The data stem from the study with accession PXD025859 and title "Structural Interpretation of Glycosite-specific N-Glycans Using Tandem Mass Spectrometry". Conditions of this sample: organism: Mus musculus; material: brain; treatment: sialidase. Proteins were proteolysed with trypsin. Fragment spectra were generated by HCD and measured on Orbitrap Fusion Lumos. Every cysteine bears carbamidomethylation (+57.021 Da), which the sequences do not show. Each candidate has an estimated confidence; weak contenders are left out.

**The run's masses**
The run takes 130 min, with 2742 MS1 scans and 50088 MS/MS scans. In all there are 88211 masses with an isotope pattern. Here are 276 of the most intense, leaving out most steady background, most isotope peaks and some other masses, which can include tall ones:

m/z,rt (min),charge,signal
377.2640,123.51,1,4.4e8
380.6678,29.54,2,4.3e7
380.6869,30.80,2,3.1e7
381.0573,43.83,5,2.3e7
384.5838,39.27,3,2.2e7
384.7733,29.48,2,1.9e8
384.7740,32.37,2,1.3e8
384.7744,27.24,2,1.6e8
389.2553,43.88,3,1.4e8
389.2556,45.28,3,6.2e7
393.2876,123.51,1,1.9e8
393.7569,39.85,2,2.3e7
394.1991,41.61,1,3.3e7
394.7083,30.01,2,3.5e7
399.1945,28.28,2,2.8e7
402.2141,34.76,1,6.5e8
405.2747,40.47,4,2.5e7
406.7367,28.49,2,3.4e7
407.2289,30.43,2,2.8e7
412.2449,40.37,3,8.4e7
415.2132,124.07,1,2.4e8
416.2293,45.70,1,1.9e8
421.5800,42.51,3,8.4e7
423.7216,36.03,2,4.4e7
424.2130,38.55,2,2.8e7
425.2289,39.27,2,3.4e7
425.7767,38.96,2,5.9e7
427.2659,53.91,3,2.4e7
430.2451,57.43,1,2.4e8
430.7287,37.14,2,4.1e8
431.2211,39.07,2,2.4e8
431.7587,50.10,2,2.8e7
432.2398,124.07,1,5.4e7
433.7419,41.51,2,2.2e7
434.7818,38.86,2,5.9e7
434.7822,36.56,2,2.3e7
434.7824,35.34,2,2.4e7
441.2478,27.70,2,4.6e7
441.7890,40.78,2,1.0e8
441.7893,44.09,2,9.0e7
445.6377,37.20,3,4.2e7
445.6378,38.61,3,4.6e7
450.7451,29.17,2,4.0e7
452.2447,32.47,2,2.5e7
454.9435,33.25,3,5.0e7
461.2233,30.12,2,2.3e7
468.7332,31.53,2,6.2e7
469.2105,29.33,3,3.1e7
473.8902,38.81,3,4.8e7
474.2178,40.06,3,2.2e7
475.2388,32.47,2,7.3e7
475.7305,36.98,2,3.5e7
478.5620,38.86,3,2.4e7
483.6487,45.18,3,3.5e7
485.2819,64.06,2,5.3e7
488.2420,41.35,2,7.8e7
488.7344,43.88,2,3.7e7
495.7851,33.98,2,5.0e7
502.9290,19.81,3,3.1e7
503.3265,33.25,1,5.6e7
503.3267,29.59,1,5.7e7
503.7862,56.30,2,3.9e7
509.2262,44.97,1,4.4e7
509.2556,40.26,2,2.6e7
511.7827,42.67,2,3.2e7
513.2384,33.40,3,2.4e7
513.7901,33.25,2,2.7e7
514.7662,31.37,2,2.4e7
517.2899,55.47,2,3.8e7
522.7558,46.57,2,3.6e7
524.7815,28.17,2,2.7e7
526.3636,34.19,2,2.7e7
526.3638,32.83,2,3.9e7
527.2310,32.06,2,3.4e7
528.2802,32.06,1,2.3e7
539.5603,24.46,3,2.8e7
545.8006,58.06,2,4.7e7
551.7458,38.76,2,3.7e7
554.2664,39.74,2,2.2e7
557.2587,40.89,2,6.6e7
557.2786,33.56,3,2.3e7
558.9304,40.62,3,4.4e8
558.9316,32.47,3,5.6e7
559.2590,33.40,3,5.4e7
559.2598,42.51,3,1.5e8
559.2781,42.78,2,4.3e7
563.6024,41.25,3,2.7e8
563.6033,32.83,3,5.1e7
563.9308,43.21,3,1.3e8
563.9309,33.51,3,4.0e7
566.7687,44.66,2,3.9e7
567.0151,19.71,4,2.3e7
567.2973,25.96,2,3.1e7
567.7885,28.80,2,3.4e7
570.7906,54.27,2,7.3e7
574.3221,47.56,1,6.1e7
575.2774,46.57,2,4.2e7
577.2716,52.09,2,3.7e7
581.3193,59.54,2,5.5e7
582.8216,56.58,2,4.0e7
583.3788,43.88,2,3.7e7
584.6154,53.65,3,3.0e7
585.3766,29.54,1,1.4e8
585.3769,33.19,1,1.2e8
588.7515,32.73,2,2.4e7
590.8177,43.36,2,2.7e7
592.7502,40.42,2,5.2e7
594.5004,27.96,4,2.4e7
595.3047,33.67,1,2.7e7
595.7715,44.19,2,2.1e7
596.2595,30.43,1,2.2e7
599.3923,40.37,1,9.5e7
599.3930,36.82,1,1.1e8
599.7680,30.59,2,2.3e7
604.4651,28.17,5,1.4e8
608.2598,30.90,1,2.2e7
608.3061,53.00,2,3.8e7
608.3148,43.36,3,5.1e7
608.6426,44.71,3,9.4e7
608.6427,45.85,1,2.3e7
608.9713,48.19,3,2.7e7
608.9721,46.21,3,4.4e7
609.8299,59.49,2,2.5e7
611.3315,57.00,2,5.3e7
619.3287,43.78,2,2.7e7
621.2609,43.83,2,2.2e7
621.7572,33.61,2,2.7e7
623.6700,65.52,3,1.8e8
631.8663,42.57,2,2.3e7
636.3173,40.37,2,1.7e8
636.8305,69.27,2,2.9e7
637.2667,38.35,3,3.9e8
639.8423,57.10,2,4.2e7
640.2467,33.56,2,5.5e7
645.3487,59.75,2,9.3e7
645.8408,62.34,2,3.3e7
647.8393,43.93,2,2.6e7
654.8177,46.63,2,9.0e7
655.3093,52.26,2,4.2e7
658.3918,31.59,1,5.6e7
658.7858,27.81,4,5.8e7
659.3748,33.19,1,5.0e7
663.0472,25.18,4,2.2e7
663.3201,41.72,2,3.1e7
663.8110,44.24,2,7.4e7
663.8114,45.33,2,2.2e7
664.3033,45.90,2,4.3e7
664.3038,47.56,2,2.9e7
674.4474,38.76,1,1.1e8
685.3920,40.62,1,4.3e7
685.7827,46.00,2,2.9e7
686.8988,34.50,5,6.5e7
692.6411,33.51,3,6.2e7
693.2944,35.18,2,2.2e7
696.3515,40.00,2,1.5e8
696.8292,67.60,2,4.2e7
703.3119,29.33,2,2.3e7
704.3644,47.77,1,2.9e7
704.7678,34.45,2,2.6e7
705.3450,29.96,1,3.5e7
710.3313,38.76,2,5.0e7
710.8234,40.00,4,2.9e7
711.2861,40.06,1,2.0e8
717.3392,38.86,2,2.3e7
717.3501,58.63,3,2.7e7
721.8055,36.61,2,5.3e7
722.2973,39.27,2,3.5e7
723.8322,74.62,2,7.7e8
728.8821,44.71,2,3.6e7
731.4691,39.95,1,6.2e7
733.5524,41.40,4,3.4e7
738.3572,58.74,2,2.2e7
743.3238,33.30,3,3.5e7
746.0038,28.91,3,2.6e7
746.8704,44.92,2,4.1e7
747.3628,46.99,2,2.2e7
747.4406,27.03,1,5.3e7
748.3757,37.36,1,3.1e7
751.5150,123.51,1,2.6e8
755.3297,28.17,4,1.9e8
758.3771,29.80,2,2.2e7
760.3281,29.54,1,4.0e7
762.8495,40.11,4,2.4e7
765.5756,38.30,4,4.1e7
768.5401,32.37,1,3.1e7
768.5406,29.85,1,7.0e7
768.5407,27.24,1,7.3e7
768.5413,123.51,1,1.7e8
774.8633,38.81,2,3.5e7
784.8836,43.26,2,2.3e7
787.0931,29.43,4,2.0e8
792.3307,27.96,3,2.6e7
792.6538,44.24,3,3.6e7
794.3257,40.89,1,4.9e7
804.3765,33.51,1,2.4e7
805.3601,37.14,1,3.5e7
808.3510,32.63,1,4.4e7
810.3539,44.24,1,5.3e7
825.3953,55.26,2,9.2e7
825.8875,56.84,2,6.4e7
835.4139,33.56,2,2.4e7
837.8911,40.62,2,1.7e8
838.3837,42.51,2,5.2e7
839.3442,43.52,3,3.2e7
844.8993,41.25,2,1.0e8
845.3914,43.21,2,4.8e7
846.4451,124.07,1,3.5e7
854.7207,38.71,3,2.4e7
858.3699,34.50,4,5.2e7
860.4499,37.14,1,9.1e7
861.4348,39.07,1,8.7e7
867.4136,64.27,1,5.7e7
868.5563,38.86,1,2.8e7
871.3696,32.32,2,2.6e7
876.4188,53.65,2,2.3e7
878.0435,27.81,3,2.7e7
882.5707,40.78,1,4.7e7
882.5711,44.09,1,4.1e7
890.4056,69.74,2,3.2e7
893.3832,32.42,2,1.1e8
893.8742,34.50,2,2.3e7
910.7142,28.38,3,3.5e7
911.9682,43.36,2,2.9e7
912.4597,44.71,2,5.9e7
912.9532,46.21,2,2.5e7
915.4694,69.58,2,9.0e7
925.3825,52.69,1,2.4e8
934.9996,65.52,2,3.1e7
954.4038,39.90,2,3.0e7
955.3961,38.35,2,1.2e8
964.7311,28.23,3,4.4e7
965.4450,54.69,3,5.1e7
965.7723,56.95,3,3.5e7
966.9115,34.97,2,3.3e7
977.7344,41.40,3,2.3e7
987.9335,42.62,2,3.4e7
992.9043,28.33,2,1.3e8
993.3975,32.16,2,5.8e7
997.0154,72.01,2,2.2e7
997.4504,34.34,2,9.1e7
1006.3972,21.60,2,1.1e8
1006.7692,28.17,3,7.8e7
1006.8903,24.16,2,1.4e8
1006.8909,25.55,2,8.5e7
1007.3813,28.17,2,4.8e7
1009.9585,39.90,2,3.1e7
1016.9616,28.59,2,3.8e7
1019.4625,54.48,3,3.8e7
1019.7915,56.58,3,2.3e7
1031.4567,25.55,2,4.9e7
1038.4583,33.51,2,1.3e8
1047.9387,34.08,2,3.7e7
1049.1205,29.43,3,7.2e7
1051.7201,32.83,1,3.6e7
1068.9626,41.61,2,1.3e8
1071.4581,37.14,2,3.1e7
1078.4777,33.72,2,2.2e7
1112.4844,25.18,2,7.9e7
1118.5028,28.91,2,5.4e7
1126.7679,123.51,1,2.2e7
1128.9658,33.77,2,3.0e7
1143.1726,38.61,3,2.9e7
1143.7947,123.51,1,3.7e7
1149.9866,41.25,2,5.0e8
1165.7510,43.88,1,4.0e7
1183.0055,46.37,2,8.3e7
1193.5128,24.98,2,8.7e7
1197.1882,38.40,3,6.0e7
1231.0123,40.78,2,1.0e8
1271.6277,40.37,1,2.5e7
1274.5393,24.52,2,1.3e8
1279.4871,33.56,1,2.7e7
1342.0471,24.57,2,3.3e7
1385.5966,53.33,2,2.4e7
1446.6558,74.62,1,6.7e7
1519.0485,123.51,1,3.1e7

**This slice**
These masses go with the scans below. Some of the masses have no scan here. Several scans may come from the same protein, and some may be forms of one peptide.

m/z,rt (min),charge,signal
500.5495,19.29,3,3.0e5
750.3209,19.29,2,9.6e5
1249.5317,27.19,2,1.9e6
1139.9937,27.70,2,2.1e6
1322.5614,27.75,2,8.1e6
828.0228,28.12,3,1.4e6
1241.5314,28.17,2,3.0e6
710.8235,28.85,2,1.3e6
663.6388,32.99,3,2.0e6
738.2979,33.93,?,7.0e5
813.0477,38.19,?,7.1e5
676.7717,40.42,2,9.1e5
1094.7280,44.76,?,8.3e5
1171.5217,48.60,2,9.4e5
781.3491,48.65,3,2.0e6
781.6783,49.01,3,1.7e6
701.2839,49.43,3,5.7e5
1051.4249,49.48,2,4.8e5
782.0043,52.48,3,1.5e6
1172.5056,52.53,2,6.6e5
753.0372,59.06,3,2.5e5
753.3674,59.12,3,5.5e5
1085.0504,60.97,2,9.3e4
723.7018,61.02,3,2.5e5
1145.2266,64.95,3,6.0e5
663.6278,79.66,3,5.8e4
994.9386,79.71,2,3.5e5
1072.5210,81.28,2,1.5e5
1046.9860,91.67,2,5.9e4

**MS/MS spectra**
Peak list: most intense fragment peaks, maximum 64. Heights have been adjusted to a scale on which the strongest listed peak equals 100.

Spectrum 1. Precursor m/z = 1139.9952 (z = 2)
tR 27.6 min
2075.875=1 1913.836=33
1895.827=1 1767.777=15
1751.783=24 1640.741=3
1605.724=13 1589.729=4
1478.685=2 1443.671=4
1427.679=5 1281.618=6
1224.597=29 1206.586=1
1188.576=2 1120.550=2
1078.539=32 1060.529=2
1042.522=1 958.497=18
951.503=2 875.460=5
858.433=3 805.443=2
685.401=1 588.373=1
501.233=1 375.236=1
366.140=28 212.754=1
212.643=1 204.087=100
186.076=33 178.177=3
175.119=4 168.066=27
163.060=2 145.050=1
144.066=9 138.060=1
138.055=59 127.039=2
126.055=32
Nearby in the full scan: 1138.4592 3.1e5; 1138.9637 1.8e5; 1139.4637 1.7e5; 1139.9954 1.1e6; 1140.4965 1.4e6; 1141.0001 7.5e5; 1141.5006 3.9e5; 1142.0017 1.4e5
Matched peaks: 175.119 (y1) | 375.236 (y3) | 501.233 (b5) | 138.055 (ox HexNAc fragment) | 144.066 (ox HexNAc fragment) | 168.066 (ox HexNAc-2H2O) | 186.076 (ox HexNAc-H2O) | 204.087 (ox HexNAc) | 366.140 (ox HexHexNAc) | 875.460 (Y0) | 1078.539 (Y1) | 1224.597 (Y1+Fuc) | 1281.618 (Y2) | 1427.679 (Y2+Fuc) | 1443.671 (Y3) | 1605.724 (Y4) | 1767.777 (Y5)
What it could be:
#1 GTDNITVR with an N-glycan of about 1404 Da, composition not settled (0.90)
Source protein: Limbic system-associated membrane protein (LSAMP, Q13449, Homo sapiens) (or a close relative)

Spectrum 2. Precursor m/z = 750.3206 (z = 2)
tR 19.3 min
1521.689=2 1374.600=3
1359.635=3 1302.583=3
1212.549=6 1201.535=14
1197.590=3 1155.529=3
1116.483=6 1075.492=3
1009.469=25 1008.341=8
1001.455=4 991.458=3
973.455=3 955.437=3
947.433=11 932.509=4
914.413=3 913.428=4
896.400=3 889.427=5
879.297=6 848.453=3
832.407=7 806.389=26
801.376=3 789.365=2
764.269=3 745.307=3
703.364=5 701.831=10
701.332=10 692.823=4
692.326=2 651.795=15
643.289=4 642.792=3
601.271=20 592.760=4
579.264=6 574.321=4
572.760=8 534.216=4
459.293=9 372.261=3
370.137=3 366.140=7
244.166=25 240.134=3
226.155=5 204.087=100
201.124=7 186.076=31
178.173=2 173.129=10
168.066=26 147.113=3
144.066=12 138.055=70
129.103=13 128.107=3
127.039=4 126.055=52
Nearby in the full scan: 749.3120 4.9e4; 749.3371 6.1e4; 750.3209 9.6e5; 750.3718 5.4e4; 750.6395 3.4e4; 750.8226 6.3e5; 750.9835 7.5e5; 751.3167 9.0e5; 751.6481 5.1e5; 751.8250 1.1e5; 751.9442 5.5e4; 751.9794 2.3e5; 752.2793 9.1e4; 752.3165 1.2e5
Matched peaks: 147.113 (y1) | 244.166 (y2) | 372.261 (y3) | 459.293 (y4) | 574.321 (y5) | 703.364 (y6) | 832.407 (y7) | 947.433 (y8) | 1075.492 (y9) | 201.124 (b2) | 129.103 (y1-18) | 226.155 (y2-18) | 572.760 (y10-98^2+) | 1201.535 (y11-98) | 601.271 (y11-98^2+) | 1302.583 (y12-98) | 651.795 (y12-98^2+) | 240.134 (b3-18) | 173.129 (a2) | 701.332 (p-98^2+) | 701.831 (p-98^2+ iso1)
What it could be:
#1 VTGS[Phospho]QDEEDSKPK (0.99)
Source protein: Calnexin (Canx, P35564)

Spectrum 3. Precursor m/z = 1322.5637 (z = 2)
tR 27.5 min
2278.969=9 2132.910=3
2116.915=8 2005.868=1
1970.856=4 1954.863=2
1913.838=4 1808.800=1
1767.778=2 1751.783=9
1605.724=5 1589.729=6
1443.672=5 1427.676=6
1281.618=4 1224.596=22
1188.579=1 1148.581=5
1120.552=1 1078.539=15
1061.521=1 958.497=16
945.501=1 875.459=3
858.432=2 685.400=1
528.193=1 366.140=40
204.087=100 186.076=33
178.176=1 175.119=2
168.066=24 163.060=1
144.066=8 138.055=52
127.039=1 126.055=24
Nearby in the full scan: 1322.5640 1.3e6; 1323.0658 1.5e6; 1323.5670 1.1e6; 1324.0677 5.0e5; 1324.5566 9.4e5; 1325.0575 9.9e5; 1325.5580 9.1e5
Matched peaks: none
What it could be: no peptide assigned

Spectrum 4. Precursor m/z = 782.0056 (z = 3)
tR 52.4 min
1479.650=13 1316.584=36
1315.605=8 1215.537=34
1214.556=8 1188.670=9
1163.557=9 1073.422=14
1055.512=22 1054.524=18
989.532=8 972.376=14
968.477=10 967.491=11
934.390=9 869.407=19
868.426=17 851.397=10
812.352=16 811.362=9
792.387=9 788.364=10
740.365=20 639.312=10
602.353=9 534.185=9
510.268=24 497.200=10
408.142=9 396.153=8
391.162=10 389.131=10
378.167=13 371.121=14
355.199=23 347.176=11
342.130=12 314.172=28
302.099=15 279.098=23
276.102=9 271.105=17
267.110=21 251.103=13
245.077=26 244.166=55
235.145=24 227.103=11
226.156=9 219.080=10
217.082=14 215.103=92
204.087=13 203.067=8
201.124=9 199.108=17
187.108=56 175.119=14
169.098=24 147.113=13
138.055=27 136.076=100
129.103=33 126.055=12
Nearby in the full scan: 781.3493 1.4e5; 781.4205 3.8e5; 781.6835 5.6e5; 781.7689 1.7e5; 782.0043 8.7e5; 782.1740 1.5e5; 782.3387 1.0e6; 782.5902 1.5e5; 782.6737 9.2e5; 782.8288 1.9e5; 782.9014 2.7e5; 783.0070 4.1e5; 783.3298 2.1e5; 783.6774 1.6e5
Matched peaks: 147.113 (y1) | 244.166 (y2) | 187.108 (y3^2+) | 510.268 (y4) | 639.312 (y5) | 740.365 (y6) | 869.407 (y7) | 968.477 (y8) | 1055.512 (y9) | 1215.537 (y10) | 1316.584 (y11) | 1479.650 (y12) | 812.352 (y14^2+) | 934.390 (y16^2+) | 215.103 (b2) | 314.172 (b3) | 129.103 (y1-18) | 226.156 (y2-18) | 355.199 (y3-18) | 851.397 (y7-18) | 199.108 (int. EP-28) | 217.082 (int. DE-28) | 227.103 (int. EP) | 245.077 (int. DE) | 251.103 (int. SY) | 267.110 (int. Q[Deamidated]H) | 279.098 (int. YD) | 302.099 (int. DEG) | 378.167 (int. DVY) | 389.131 (int. DEGS) | 396.153 (int. Q[Deamidated]HE) | 408.142 (int. YDE) | 497.200 (int. Q[Deamidated]TQ[Deamidated]H) | 136.076 (Imm-Y)
What it could be:
#1 VDVYDEGSYTCSVQ[Deamidated]TQ[Deamidated]HEPK (0.95)
Source protein: Limbic system-associated membrane protein (LSAMP, Q13449, Homo sapiens)

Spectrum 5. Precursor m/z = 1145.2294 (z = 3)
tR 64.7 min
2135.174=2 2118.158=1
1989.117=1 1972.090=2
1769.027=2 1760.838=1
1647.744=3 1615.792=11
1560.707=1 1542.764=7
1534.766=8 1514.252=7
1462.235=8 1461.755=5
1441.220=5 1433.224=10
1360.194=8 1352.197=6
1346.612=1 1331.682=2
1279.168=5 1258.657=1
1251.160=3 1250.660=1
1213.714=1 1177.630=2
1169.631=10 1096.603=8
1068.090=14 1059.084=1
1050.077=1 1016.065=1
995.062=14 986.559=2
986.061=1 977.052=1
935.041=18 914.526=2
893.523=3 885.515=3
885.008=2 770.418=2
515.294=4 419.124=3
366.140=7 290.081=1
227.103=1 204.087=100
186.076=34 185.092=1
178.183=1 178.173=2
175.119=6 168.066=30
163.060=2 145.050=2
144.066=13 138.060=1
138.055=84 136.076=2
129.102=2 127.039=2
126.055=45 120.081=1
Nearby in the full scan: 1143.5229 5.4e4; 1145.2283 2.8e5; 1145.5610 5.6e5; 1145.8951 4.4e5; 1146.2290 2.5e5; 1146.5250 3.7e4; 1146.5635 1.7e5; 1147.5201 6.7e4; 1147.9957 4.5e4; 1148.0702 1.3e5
Matched peaks: none
What it could be: no peptide assigned

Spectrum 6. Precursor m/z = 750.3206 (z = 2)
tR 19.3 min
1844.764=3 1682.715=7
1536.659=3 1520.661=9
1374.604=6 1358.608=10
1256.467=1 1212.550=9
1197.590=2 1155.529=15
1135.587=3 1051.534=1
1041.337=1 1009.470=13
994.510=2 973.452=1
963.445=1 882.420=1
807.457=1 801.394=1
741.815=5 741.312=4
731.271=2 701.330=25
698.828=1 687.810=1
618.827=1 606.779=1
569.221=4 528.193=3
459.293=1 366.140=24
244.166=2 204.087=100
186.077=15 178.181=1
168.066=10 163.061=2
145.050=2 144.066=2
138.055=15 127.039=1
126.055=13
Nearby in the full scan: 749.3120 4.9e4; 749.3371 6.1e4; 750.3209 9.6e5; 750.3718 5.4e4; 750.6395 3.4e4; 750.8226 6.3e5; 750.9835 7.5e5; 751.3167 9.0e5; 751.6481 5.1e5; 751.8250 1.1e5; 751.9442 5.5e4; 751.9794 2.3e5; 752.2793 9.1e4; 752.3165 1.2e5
Matched peaks: none
What it could be: no confident match

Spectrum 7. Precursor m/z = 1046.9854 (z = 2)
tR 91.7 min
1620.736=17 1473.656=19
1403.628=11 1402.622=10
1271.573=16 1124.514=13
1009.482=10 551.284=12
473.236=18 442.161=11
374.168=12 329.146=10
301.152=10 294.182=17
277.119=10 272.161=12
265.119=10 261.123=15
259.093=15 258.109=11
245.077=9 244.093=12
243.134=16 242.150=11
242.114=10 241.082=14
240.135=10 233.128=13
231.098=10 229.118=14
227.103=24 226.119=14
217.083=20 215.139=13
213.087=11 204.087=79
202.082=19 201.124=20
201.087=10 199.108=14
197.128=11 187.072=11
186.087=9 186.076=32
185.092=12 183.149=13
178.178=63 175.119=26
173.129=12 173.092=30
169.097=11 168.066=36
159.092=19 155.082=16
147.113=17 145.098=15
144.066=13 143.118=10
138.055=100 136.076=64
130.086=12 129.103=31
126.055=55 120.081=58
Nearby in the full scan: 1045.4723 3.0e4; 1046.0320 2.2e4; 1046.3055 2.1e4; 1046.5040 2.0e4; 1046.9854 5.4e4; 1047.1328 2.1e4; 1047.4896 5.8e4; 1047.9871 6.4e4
Matched peaks: 147.113 (y1) | 294.182 (y2) | 551.284 (y4) | 1009.482 (y8) | 1124.514 (y9) | 1271.573 (y10) | 1402.622 (y11) | 1473.656 (y12) | 1620.736 (y13) | 173.092 (b2) | 374.168 (b4) | 473.236 (b5) | 129.103 (y1-18) | 130.086 (y1-17) | 155.082 (b2-18) | 242.114 (b3-18) | 145.098 (a2) | 301.152 (int. SNV) | 120.081 (Imm-F) | 1403.628 (y11 iso1)
What it could be:
#1 ATSNVFAMFDQ[Deamidated]SQ[Deamidated]IQEFK (0.95)
Source protein: Myosin regulatory light chain 12B (Myl12b, Q3THE2) (or a close relative)

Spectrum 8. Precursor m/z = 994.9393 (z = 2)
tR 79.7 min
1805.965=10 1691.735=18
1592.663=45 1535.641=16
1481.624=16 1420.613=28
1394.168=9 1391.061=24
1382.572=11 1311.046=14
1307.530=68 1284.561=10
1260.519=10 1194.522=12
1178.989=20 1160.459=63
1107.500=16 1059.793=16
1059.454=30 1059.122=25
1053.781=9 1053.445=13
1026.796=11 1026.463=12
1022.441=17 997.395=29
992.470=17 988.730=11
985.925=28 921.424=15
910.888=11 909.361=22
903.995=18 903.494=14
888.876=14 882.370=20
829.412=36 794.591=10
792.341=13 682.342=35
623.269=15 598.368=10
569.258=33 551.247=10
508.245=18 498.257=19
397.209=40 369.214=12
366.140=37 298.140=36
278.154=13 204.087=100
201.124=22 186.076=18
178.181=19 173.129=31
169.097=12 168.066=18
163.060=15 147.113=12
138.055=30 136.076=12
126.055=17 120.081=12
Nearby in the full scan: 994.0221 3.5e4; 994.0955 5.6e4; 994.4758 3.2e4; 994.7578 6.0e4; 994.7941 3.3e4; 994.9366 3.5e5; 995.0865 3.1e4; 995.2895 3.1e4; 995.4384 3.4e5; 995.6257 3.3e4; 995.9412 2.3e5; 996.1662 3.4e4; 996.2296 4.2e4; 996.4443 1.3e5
Matched peaks: 147.113 (y1) | 278.154 (y2) | 508.245 (y4) | 623.269 (y5) | 882.370 (y7) | 997.395 (y8) | 1160.459 (y9) | 1307.530 (y10) | 1420.613 (y11) | 1535.641 (y12) | 1592.663 (y13) | 1691.735 (y14) | 910.888 (y15^2+) | 169.097 (b2) | 298.140 (b3) | 397.209 (b4) | 569.258 (b6) | 682.342 (b7) | 829.412 (b8) | 992.470 (b9) | 1107.500 (b10) | 1481.624 (b13) | 551.247 (b6-18) | 369.214 (a4) | 985.925 (p-18^2+) | 120.081 (Imm-F) | 136.076 (Imm-Y)
What it could be:
#1 PAEVGDLFYDCVDTEMK (0.99)
Source protein: Secernin-1 (Scrn1, Q9CZC8)

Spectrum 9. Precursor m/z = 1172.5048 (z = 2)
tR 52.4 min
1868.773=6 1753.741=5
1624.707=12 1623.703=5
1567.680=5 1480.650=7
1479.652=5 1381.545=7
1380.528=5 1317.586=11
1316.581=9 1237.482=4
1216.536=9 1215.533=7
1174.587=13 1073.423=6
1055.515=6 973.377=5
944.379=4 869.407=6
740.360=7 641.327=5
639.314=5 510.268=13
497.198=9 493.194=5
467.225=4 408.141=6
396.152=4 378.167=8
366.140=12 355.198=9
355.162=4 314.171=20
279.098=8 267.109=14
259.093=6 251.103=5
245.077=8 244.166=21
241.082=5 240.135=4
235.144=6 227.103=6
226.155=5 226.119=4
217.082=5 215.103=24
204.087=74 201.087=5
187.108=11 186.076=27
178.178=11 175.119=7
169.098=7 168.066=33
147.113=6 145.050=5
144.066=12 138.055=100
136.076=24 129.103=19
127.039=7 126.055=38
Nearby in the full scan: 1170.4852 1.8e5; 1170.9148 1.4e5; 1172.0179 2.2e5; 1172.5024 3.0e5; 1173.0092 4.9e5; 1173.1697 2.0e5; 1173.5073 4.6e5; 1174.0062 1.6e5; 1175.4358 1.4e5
Same neutral mass as scan 4, in a different charge state and at about the same time. The peaks in common include that scan's y2, y4, y5, y6, y7, y10, y11 and y12.
Matched peaks: 147.113 (y1) | 244.166 (y2) | 510.268 (y4) | 639.314 (y5) | 740.360 (y6) | 869.407 (y7) | 1215.533 (y10) | 1316.581 (y11) | 1479.652 (y12) | 1623.703 (y14) | 215.103 (b2) | 314.171 (b3) | 129.103 (y1-18) | 226.155 (y2-18) | 355.198 (y3-18) | 187.108 (a2) | 378.167 (int. DVY) | 396.152 (int. Q[Deamidated]HE) | 408.141 (int. YDE) | 493.194 (int. DVYD) | 497.198 (int. Q[Deamidated]TQ[Deamidated]H) | 136.076 (Imm-Y) | 1216.536 (y10 iso1) | 1317.586 (y11 iso1) | 1480.650 (y12 iso1)
What it could be:
#1 VDVYDEGSYTCSVQ[Deamidated]TQ[Deamidated]HEPK (0.99)
Source protein: Limbic system-associated membrane protein (LSAMP, Q13449, Homo sapiens)

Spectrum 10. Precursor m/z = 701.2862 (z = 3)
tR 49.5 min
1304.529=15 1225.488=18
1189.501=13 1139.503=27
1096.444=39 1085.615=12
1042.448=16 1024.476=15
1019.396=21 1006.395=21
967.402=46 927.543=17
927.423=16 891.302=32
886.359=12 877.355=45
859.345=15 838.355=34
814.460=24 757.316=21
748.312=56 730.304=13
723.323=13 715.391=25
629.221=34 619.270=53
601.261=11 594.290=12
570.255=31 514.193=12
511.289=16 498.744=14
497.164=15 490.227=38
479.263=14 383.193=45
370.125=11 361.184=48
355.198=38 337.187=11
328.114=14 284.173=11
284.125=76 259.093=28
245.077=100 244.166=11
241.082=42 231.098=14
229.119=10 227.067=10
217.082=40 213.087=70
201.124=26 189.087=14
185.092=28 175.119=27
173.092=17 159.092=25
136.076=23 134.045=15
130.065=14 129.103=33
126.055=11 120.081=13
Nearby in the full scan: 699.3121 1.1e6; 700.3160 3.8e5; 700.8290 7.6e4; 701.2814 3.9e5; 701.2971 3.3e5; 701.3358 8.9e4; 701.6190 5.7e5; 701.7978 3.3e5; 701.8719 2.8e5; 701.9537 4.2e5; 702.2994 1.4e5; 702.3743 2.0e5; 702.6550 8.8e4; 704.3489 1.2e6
Matched peaks: 175.119 (y1) | 361.184 (y3) | 490.227 (y4) | 619.270 (y5) | 748.312 (y6) | 877.355 (y7) | 1006.395 (y8) | 229.119 (b2) | 479.263 (b4) | 594.290 (b5) | 838.355 (b7) | 967.402 (b8) | 1096.444 (b9) | 1225.488 (b10) | 601.261 (y5-18) | 730.304 (y6-18) | 859.345 (y7-18) | 201.124 (a2) | 497.164 (int. HDQ[Deamidated]D)
What it could be:
#1 DLIHDQ[Deamidated]DEEEEEEEGQ[Deamidated]R (0.98)
Source protein: NSFL1 cofactor p47 (Nsfl1c, Q9CZ44)

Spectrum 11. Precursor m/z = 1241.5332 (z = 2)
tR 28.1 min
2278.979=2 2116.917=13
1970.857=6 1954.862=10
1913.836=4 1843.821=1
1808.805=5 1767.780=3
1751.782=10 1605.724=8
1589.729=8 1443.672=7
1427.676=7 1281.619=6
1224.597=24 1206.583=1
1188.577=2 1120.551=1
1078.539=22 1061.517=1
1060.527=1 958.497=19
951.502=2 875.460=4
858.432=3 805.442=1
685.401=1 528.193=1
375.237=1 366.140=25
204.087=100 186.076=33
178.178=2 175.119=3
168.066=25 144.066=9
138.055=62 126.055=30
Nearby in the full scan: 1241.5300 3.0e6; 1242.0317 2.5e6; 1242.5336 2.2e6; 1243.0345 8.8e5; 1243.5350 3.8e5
Matched peaks: 175.119 (y1) | 375.237 (y3) | 138.055 (ox HexNAc fragment) | 144.066 (ox HexNAc fragment) | 168.066 (ox HexNAc-2H2O) | 186.076 (ox HexNAc-H2O) | 204.087 (ox HexNAc) | 366.140 (ox HexHexNAc) | 528.193 (ox Hex2HexNAc) | 875.460 (Y0) | 1078.539 (Y1) | 1224.597 (Y1+Fuc) | 1281.619 (Y2) | 1427.676 (Y2+Fuc) | 1443.672 (Y3) | 1605.724 (Y4) | 1767.780 (Y5)
What it could be:
#1 GTDN[Glycan:HexNAc4Hex4Fuc1]ITVR (0.90)
Source protein: Limbic system-associated membrane protein (LSAMP, Q13449, Homo sapiens) (or a close relative)

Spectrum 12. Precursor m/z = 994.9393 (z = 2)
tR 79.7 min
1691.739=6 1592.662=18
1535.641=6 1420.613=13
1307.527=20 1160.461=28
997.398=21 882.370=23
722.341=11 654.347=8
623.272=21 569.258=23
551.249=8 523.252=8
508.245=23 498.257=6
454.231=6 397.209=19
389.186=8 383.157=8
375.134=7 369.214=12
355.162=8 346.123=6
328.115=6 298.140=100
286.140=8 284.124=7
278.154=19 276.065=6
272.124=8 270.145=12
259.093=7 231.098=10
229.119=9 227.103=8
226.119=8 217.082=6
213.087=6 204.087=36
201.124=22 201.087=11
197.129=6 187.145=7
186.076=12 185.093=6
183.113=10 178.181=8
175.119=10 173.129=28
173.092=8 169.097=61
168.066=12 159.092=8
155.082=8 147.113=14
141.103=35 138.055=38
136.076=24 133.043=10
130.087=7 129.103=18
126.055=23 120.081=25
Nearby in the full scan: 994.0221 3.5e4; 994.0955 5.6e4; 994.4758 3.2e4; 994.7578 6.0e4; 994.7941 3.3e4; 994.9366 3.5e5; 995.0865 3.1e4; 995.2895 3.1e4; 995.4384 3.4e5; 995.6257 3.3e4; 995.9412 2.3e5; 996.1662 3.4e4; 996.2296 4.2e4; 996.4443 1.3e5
Same precursor as scan 8 and at about the same time. Shared peaks include that scan's y7, y8, y9, y10, y11, y12, y13 and y14.
Matched peaks: 147.113 (y1) | 278.154 (y2) | 508.245 (y4) | 623.272 (y5) | 722.341 (y6) | 882.370 (y7) | 997.398 (y8) | 1160.461 (y9) | 1307.527 (y10) | 1420.613 (y11) | 1535.641 (y12) | 1592.662 (y13) | 1691.739 (y14) | 169.097 (b2) | 298.140 (b3) | 397.209 (b4) | 454.231 (b5) | 569.258 (b6) | 129.103 (y1-18) | 130.087 (y1-17) | 389.186 (y3-18) | 551.249 (b6-18) | 141.103 (a2) | 270.145 (a3) | 369.214 (a4) | 173.092 (int. AE-28) | 201.087 (int. AE) | 201.124 (int. EV-28) | 213.087 (int. TE-18) | 217.082 (int. DT) | 229.119 (int. EV) | 231.098 (int. TE) | 272.124 (int. VGD) | 276.065 (int. DC) | 286.140 (int. EVG) | 328.115 (int. DTE-18) | 346.123 (int. DTE) | 375.134 (int. DCV) | 120.081 (Imm-F) | 133.043 (Imm-C(cam)) | 136.076 (Imm-Y)
What it could be:
#1 PAEVGDLFYDCVDTEMK (0.99)
Source protein: Secernin-1 (Scrn1, Q9CZC8)

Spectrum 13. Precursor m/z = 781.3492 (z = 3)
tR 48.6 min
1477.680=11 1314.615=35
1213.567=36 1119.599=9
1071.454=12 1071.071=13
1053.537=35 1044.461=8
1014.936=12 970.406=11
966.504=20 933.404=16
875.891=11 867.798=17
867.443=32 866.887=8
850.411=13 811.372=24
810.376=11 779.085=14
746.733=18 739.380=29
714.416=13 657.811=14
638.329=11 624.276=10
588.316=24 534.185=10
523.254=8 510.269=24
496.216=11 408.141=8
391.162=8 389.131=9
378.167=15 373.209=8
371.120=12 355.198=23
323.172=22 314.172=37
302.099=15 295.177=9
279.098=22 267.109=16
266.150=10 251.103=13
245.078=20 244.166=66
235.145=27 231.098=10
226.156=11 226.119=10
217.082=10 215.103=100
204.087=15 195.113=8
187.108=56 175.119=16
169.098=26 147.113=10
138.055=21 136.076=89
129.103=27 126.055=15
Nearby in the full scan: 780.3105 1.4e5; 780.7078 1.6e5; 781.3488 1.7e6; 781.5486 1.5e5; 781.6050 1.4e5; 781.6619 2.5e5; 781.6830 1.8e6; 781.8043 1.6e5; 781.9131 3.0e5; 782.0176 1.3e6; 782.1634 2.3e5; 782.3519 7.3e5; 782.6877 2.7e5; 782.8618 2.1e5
Relative to scan 4, the neutral mass is about 1.97 Da lighter. Recurring here: scan 4's b2, b3, y1, y2, y3^2+ and y4. Shifted by that mass: scan 4's y8 to 966.504, y9 to 1053.537, y10 to 1213.567, y11 to 1314.615, y12 to 1477.680.
Matched peaks: 147.113 (y1) | 244.166 (y2) | 373.209 (y3) | 187.108 (y3^2+) | 510.269 (y4) | 638.329 (y5) | 739.380 (y6) | 966.504 (y8) | 1053.537 (y9) | 1213.567 (y10) | 1314.615 (y11) | 657.811 (y11^2+) | 1477.680 (y12) | 811.372 (y14^2+) | 875.891 (y15^2+) | 933.404 (y16^2+) | 1014.936 (y17^2+) | 215.103 (b2) | 314.172 (b3) | 129.103 (y1-18) | 226.156 (y2-18) | 355.198 (y3-18) | 850.411 (y7-17) | 866.887 (y15-18^2+) | 217.082 (int. DE-28) | 245.078 (int. DE) | 251.103 (int. SY) | 267.109 (int. HE) | 279.098 (int. YD) | 302.099 (int. DEG) | 378.167 (int. DVY) | 389.131 (int. DEGS) | 408.141 (int. YDE) | 496.216 (int. TQHE) | 136.076 (Imm-Y)
What it could be:
#1 VDVYDEGSYTCSVQTQHEPK (0.99)
Source protein: Limbic system-associated membrane protein (LSAMP, Q13449, Homo sapiens)

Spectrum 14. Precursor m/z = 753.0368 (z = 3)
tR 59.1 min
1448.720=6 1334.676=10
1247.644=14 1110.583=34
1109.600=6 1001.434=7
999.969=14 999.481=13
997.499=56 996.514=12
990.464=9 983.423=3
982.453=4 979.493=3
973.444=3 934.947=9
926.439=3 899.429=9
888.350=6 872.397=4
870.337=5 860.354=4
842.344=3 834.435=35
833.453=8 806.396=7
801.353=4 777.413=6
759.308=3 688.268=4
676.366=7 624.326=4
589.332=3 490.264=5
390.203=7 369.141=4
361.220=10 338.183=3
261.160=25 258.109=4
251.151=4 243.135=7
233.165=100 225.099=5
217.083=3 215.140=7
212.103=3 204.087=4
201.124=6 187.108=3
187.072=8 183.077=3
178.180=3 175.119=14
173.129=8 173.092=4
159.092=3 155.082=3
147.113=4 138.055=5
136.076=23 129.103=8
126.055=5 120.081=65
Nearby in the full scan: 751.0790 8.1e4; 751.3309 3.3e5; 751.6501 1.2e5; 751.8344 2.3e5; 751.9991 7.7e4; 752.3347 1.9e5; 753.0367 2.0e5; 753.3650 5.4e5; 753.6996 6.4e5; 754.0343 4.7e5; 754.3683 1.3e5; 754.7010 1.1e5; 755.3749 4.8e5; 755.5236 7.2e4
Matched peaks: 175.119 (y1) | 361.220 (y3) | 490.264 (y4) | 589.332 (y5) | 676.366 (y6) | 777.413 (y7) | 834.435 (y8) | 997.499 (y9) | 1110.583 (y10) | 1247.644 (y11) | 624.326 (y11^2+) | 1334.676 (y12) | 1448.720 (y13) | 806.396 (y14^2+) | 261.160 (b2) | 390.203 (b3) | 979.493 (y9-18) | 990.464 (y18-17^2+) | 233.165 (a2) | 187.108 (int. SV) | 215.140 (int. IE-28) | 217.083 (int. Q[Deamidated]S) | 225.099 (int. SH) | 243.135 (int. IE) | 251.151 (int. HL) | 258.109 (int. EAG) | 338.183 (int. SHL) | 120.081 (Imm-F) | 136.076 (Imm-Y)
What it could be:
#1 FIEAGQYNSHLYGTSVQ[Deamidated]SVR (0.99)
Source protein: Disks large homolog 4 (Dlg4, Q62108)

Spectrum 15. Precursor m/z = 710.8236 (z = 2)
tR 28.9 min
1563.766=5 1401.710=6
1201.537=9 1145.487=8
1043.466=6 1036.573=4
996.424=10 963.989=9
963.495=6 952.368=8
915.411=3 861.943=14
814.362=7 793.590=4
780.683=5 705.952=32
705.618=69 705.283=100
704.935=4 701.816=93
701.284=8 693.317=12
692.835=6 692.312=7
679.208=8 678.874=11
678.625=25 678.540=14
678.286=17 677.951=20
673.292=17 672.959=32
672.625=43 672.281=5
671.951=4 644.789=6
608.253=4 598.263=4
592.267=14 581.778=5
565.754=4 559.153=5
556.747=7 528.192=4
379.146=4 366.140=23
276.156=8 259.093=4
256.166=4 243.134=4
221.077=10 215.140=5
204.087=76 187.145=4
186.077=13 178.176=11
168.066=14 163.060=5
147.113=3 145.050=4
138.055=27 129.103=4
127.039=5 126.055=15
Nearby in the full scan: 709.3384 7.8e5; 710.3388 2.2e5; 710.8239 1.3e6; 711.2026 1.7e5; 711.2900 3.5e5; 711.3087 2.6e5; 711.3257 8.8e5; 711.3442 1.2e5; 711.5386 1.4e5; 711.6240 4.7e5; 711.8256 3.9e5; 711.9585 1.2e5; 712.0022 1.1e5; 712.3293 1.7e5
Matched peaks: none
What it could be: not identified

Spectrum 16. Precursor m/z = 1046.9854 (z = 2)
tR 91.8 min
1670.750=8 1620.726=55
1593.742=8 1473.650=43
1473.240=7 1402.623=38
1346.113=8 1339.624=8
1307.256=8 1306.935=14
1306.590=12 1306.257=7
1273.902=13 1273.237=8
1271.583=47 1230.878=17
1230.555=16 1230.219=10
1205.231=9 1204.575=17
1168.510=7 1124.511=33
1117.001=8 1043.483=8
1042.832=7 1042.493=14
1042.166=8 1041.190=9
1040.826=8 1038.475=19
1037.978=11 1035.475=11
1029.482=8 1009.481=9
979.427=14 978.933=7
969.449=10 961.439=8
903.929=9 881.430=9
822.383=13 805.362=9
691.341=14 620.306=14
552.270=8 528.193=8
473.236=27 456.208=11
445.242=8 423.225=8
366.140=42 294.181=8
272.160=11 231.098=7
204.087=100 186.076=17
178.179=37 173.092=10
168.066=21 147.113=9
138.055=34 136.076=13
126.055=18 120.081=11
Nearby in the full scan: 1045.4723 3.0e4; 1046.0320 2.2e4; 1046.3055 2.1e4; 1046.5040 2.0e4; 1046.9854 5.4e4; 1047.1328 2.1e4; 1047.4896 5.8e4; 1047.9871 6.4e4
The same precursor as scan 7 and at about the same time. A modification may sit on another residue here, which would move the fragments between the two sites. Recurring here: that scan's y1, y2, y8, y9, y10, y11, y12 and y13.
Matched peaks: 147.113 (y1) | 294.181 (y2) | 423.225 (y3) | 552.270 (y4) | 881.430 (y7) | 1009.481 (y8) | 1124.511 (y9) | 1271.583 (y10) | 1402.623 (y11) | 1473.650 (y12) | 1620.726 (y13) | 173.092 (b2) | 473.236 (b5) | 620.306 (b6) | 691.341 (b7) | 822.383 (b8) | 969.449 (b9) | 1670.750 (b15) | 456.208 (b5-17) | 805.362 (b8-17) | 445.242 (a5) | 1037.978 (p-18^2+) | 1038.475 (p-17^2+) | 120.081 (Imm-F)
What it could be:
#1 ATSNVFAMFDQSQ[Deamidated]IQ[Deamidated]EFK (0.90)
Source protein: Myosin regulatory light chain 12B (Myl12b, Q3THE2) (or a close relative)

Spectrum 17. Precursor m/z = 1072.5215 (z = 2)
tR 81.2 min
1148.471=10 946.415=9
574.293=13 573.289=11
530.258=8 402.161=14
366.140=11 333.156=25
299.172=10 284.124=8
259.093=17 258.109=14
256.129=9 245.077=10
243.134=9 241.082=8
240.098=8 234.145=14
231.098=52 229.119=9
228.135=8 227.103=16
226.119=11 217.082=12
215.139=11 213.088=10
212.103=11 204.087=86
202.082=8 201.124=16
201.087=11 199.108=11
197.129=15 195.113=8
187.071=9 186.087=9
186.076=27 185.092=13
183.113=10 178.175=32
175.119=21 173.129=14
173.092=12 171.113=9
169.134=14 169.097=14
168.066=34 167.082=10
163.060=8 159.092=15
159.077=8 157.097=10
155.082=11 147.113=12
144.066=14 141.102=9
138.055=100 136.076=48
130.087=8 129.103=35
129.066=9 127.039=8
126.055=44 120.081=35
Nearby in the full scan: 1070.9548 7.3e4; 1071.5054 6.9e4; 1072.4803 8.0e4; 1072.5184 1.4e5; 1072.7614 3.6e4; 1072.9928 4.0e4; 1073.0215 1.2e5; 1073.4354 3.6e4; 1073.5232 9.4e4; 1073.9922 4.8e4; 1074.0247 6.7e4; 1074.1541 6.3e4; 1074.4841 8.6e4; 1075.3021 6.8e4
Matched peaks: none
What it could be: no confident match

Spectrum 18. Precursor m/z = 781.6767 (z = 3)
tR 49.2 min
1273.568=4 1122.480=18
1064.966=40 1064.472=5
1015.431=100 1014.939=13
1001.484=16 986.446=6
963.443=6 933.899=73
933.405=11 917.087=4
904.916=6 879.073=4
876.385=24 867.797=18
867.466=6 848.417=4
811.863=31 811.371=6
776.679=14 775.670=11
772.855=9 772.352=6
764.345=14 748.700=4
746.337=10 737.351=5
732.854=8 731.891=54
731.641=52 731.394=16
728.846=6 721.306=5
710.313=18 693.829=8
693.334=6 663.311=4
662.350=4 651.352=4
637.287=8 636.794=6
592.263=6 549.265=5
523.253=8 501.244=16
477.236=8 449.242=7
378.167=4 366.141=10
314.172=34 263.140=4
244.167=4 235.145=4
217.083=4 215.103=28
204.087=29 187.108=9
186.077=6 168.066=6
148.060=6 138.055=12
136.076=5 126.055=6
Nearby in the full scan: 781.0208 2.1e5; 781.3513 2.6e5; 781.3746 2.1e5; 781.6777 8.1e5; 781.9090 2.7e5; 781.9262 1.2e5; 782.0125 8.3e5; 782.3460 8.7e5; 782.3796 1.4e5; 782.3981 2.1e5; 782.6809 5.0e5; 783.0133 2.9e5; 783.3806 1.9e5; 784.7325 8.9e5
Matched peaks: 244.167 (y2) | 187.108 (y3^2+) | 811.863 (y14^2+) | 876.385 (y15^2+) | 933.899 (y16^2+) | 1015.431 (y17^2+) | 1064.966 (y18^2+) | 710.313 (y18^3+) | 1122.480 (y19^2+) | 215.103 (b2) | 314.172 (b3) | 477.236 (b4) | 592.263 (b5) | 721.306 (b6) | 449.242 (a4) | 775.670 (p-18^3+) | 235.145 (int. VY-28) | 263.140 (int. VY) | 378.167 (int. DVY) | 136.076 (Imm-Y)
What it could be:
#1 VDVYDEGSYTCSVQ[Deamidated]TQHEPK (0.45)
#2 VDVYDEGSYTCSVQTQ[Deamidated]HEPK (0.40)
#3 none of these (0.15)
Source protein: Limbic system-associated membrane protein (LSAMP, Q13449, Homo sapiens)

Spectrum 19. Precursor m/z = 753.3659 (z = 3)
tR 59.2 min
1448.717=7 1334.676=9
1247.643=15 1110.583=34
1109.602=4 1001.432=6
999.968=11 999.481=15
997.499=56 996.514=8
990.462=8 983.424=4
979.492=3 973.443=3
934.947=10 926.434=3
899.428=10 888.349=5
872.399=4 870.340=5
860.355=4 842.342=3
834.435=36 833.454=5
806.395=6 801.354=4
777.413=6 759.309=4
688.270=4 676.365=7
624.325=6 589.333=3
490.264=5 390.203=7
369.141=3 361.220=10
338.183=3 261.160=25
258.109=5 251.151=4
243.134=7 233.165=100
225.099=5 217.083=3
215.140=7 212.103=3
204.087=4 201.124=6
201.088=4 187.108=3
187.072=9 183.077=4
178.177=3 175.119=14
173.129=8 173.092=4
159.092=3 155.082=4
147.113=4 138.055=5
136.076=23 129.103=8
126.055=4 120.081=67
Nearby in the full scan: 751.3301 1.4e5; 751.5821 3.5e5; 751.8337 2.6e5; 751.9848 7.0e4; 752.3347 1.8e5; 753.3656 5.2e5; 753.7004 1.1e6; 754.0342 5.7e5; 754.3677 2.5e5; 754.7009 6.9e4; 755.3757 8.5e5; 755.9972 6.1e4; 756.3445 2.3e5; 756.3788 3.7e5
Compared with scan 14, the neutral mass is about 0.99 Da heavier. Shared peaks include scan 14's y8, y9, y10, y11, y11^2+, y12, y13 and y14^2+.
Matched peaks: 175.119 (y1) | 361.220 (y3) | 490.264 (y4) | 589.333 (y5) | 676.365 (y6) | 777.413 (y7) | 834.435 (y8) | 997.499 (y9) | 1110.583 (y10) | 1247.643 (y11) | 624.325 (y11^2+) | 1334.676 (y12) | 1448.717 (y13) | 806.395 (y14^2+) | 899.428 (y16^2+) | 934.947 (y17^2+) | 261.160 (b2) | 390.203 (b3) | 979.492 (y9-18) | 926.434 (y17-17^2+) | 990.462 (y18-18^2+) | 233.165 (a2) | 173.092 (int. EA-28) | 183.077 (int. EA-18) | 187.072 (int. GQ[Deamidated]) | 187.108 (int. SV) | 201.088 (int. EA) | 215.140 (int. IE-28) | 217.083 (int. Q[Deamidated]S) | 225.099 (int. SH) | 243.134 (int. IE) | 251.151 (int. HL) | 258.109 (int. EAG) | 338.183 (int. SHL) | 120.081 (Imm-F) | 136.076 (Imm-Y)
What it could be:
#1 FIEAGQ[Deamidated]YNSHLYGTSVQ[Deamidated]SVR (0.95)
Source protein: Disks large homolog 4 (Dlg4, Q62108)

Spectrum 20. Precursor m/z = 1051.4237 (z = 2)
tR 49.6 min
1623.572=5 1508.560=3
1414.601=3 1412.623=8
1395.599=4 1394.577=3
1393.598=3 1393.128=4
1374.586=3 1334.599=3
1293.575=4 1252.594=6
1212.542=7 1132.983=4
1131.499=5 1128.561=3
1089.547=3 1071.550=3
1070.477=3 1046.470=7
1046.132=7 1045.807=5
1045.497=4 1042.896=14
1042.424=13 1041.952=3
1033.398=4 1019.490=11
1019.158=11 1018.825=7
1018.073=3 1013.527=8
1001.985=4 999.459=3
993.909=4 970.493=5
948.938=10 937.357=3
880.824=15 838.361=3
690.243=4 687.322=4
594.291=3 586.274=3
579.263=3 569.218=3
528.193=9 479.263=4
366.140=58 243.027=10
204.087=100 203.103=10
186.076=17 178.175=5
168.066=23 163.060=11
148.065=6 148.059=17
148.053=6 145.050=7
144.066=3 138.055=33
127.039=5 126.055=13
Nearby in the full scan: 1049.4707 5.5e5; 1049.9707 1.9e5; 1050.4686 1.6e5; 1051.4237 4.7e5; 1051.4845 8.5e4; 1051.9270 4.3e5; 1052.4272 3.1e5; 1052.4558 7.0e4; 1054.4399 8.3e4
The same neutral mass as scan 10, in a different charge state and at about the same time. Recurring here: scan 10's b4, b5 and b7.
Matched peaks: 1508.560 (y12) | 1623.572 (y13) | 880.824 (y14^2+) | 993.909 (y16^2+) | 479.263 (b4) | 594.291 (b5) | 838.361 (b7) | 1042.424 (p-18^2+)
What it could be:
#1 DLIHDQ[Deamidated]DEEEEEEEGQ[Deamidated]R (0.75)
#2 none of these (0.25)
Source protein: NSFL1 cofactor p47 (Nsfl1c, Q9CZ44), if the peptide is right

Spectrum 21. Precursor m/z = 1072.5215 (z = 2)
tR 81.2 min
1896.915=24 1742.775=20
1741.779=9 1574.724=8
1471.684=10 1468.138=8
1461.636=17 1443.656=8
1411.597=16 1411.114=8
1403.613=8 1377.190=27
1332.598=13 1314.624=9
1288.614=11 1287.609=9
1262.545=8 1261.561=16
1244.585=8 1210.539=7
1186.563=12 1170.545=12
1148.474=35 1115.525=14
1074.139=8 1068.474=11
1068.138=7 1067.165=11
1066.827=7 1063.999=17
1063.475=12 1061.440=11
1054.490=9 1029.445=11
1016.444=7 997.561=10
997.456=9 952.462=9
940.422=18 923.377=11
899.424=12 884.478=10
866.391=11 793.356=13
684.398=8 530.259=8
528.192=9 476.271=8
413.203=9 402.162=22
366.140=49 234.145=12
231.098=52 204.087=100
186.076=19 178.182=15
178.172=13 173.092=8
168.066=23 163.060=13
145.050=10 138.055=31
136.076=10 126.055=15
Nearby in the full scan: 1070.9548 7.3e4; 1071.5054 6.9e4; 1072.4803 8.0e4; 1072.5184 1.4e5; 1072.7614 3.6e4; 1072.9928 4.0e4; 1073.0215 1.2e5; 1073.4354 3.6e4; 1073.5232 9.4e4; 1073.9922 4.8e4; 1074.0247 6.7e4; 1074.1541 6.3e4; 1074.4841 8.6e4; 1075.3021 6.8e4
Matched peaks: 234.145 (y2) | 476.271 (y4) | 952.462 (y8) | 1115.525 (y9) | 1186.563 (y10) | 1314.624 (y11) | 413.203 (b4-17) | 1063.999 (p-17^2+) | 136.076 (Imm-Y)
What it could be:
#1 QTTVANSQQAYQ[Deamidated]EAFEISK (0.80)
#2 none of these (0.20)
Source protein: 14-3-3 protein beta/alpha (YWHAB, Q5ZLQ6, Gallus gallus), if the peptide is right

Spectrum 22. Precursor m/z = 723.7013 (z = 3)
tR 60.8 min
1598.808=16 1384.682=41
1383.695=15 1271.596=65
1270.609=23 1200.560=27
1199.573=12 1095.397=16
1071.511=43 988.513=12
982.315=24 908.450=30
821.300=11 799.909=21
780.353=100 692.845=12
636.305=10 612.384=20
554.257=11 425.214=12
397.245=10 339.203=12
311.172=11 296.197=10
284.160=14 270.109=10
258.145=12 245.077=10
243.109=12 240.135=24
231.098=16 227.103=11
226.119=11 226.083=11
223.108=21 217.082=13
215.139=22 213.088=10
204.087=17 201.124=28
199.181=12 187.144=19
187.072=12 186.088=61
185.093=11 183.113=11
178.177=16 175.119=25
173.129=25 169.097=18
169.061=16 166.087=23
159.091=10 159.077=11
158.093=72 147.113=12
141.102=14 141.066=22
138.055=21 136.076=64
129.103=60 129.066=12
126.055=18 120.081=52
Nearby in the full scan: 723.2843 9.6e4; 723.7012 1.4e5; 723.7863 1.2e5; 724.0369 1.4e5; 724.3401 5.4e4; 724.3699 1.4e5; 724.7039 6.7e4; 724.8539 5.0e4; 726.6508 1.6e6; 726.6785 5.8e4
Matched peaks: 175.119 (y1) | 425.214 (y3) | 554.257 (y4) | 780.353 (y6) | 908.450 (y7) | 1071.511 (y8) | 1200.560 (y9) | 1271.596 (y10) | 636.305 (y10^2+) | 1384.682 (y11) | 692.845 (y11^2+) | 1598.808 (y13) | 799.909 (y13^2+) | 186.088 (b2) | 243.109 (b3) | 169.061 (b2-17) | 226.083 (b3-17) | 158.093 (a2) | 129.066 (int. AG) | 173.129 (int. TV-28) | 183.113 (int. TV-18) | 187.144 (int. TI-28) | 201.124 (int. TV) | 215.139 (int. TI) | 227.103 (int. PE) | 136.076 (Imm-Y)
What it could be:
#1 NAGQTVTIIAQ[Deamidated]YKPEEYSR (0.98)
Source protein: Disks large homolog 4 (Dlg4, Q62108)

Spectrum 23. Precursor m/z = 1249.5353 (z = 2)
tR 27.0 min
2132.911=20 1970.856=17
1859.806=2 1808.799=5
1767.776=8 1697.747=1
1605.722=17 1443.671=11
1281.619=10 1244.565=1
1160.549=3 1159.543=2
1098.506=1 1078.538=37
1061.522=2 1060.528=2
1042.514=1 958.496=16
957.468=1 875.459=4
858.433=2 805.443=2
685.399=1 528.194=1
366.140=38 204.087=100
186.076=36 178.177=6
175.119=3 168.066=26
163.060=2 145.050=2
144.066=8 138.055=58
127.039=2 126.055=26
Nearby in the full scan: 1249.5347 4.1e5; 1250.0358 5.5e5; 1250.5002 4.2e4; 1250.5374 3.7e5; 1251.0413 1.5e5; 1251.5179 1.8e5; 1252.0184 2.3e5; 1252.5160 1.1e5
Matched peaks: none
What it could be: no reliable match

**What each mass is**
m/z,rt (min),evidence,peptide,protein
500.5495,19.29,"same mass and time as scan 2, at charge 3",VTGS[Phospho]QDEEDSKPK,Canx
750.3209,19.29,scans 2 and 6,VTGS[Phospho]QDEEDSKPK,Canx
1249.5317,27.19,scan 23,unknown,-
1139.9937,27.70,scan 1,GTDNITVR carrying about 1404 Da of N-glycan of unsettled composition,LSAMP (or a close relative)
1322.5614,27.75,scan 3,unknown,-
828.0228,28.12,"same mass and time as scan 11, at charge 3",GTDN[Glycan:HexNAc4Hex4Fuc1]ITVR,LSAMP (or a close relative)
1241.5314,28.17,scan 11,GTDN[Glycan:HexNAc4Hex4Fuc1]ITVR,LSAMP (or a close relative)
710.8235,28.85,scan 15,unknown,-
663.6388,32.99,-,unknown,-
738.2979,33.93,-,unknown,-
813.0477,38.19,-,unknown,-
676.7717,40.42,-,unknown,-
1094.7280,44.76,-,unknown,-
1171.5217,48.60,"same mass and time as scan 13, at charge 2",VDVYDEGSYTCSVQTQHEPK,LSAMP
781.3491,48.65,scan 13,VDVYDEGSYTCSVQTQHEPK,LSAMP
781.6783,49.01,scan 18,VDVYDEGSYTCSVQ[Deamidated]TQHEPK (site uncertain),LSAMP
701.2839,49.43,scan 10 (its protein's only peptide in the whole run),DLIHDQ[Deamidated]DEEEEEEEGQ[Deamidated]R,Nsfl1c (rests on one peptide)
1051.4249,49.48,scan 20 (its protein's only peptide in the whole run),DLIHDQ[Deamidated]DEEEEEEEGQ[Deamidated]R (uncertain),"Nsfl1c, if the peptide is right (rests on one peptide)"
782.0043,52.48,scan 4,VDVYDEGSYTCSVQ[Deamidated]TQ[Deamidated]HEPK,LSAMP
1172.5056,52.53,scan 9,VDVYDEGSYTCSVQ[Deamidated]TQ[Deamidated]HEPK,LSAMP
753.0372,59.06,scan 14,FIEAGQYNSHLYGTSVQ[Deamidated]SVR,Dlg4
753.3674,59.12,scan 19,FIEAGQ[Deamidated]YNSHLYGTSVQ[Deamidated]SVR,Dlg4
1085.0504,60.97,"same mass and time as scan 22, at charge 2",NAGQTVTIIAQ[Deamidated]YKPEEYSR,Dlg4
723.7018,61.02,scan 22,NAGQTVTIIAQ[Deamidated]YKPEEYSR,Dlg4
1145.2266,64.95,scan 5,unknown,-
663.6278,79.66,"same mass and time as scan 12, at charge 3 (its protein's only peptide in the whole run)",PAEVGDLFYDCVDTEMK,Scrn1 (rests on one peptide)
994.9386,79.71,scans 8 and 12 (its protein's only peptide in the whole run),PAEVGDLFYDCVDTEMK,Scrn1 (rests on one peptide)
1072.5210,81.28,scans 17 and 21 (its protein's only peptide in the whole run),QTTVANSQQAYQ[Deamidated]EAFEISK (uncertain),"YWHAB, if the peptide is right (rests on one peptide)"
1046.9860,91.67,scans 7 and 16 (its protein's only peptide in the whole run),ATSNVFAMFDQ[Deamidated]SQ[Deamidated]IQEFK,Myl12b (or a close relative) (rests on one peptide)

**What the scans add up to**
- Scans 1, 4, 9, 11, 13 and 18: 2 peptides of Limbic system-associated membrane protein (LSAMP, Q13449, Homo sapiens). These scans cover residues 37-44 and 101-120 of its 338 residues. 1 of the peptides could also come from a close relative.
- Scans 14, 19 and 22: 2 peptides of Disks large homolog 4 (Dlg4, Q62108). These scans cover residues 381-399 and 598-617 of its 724 residues.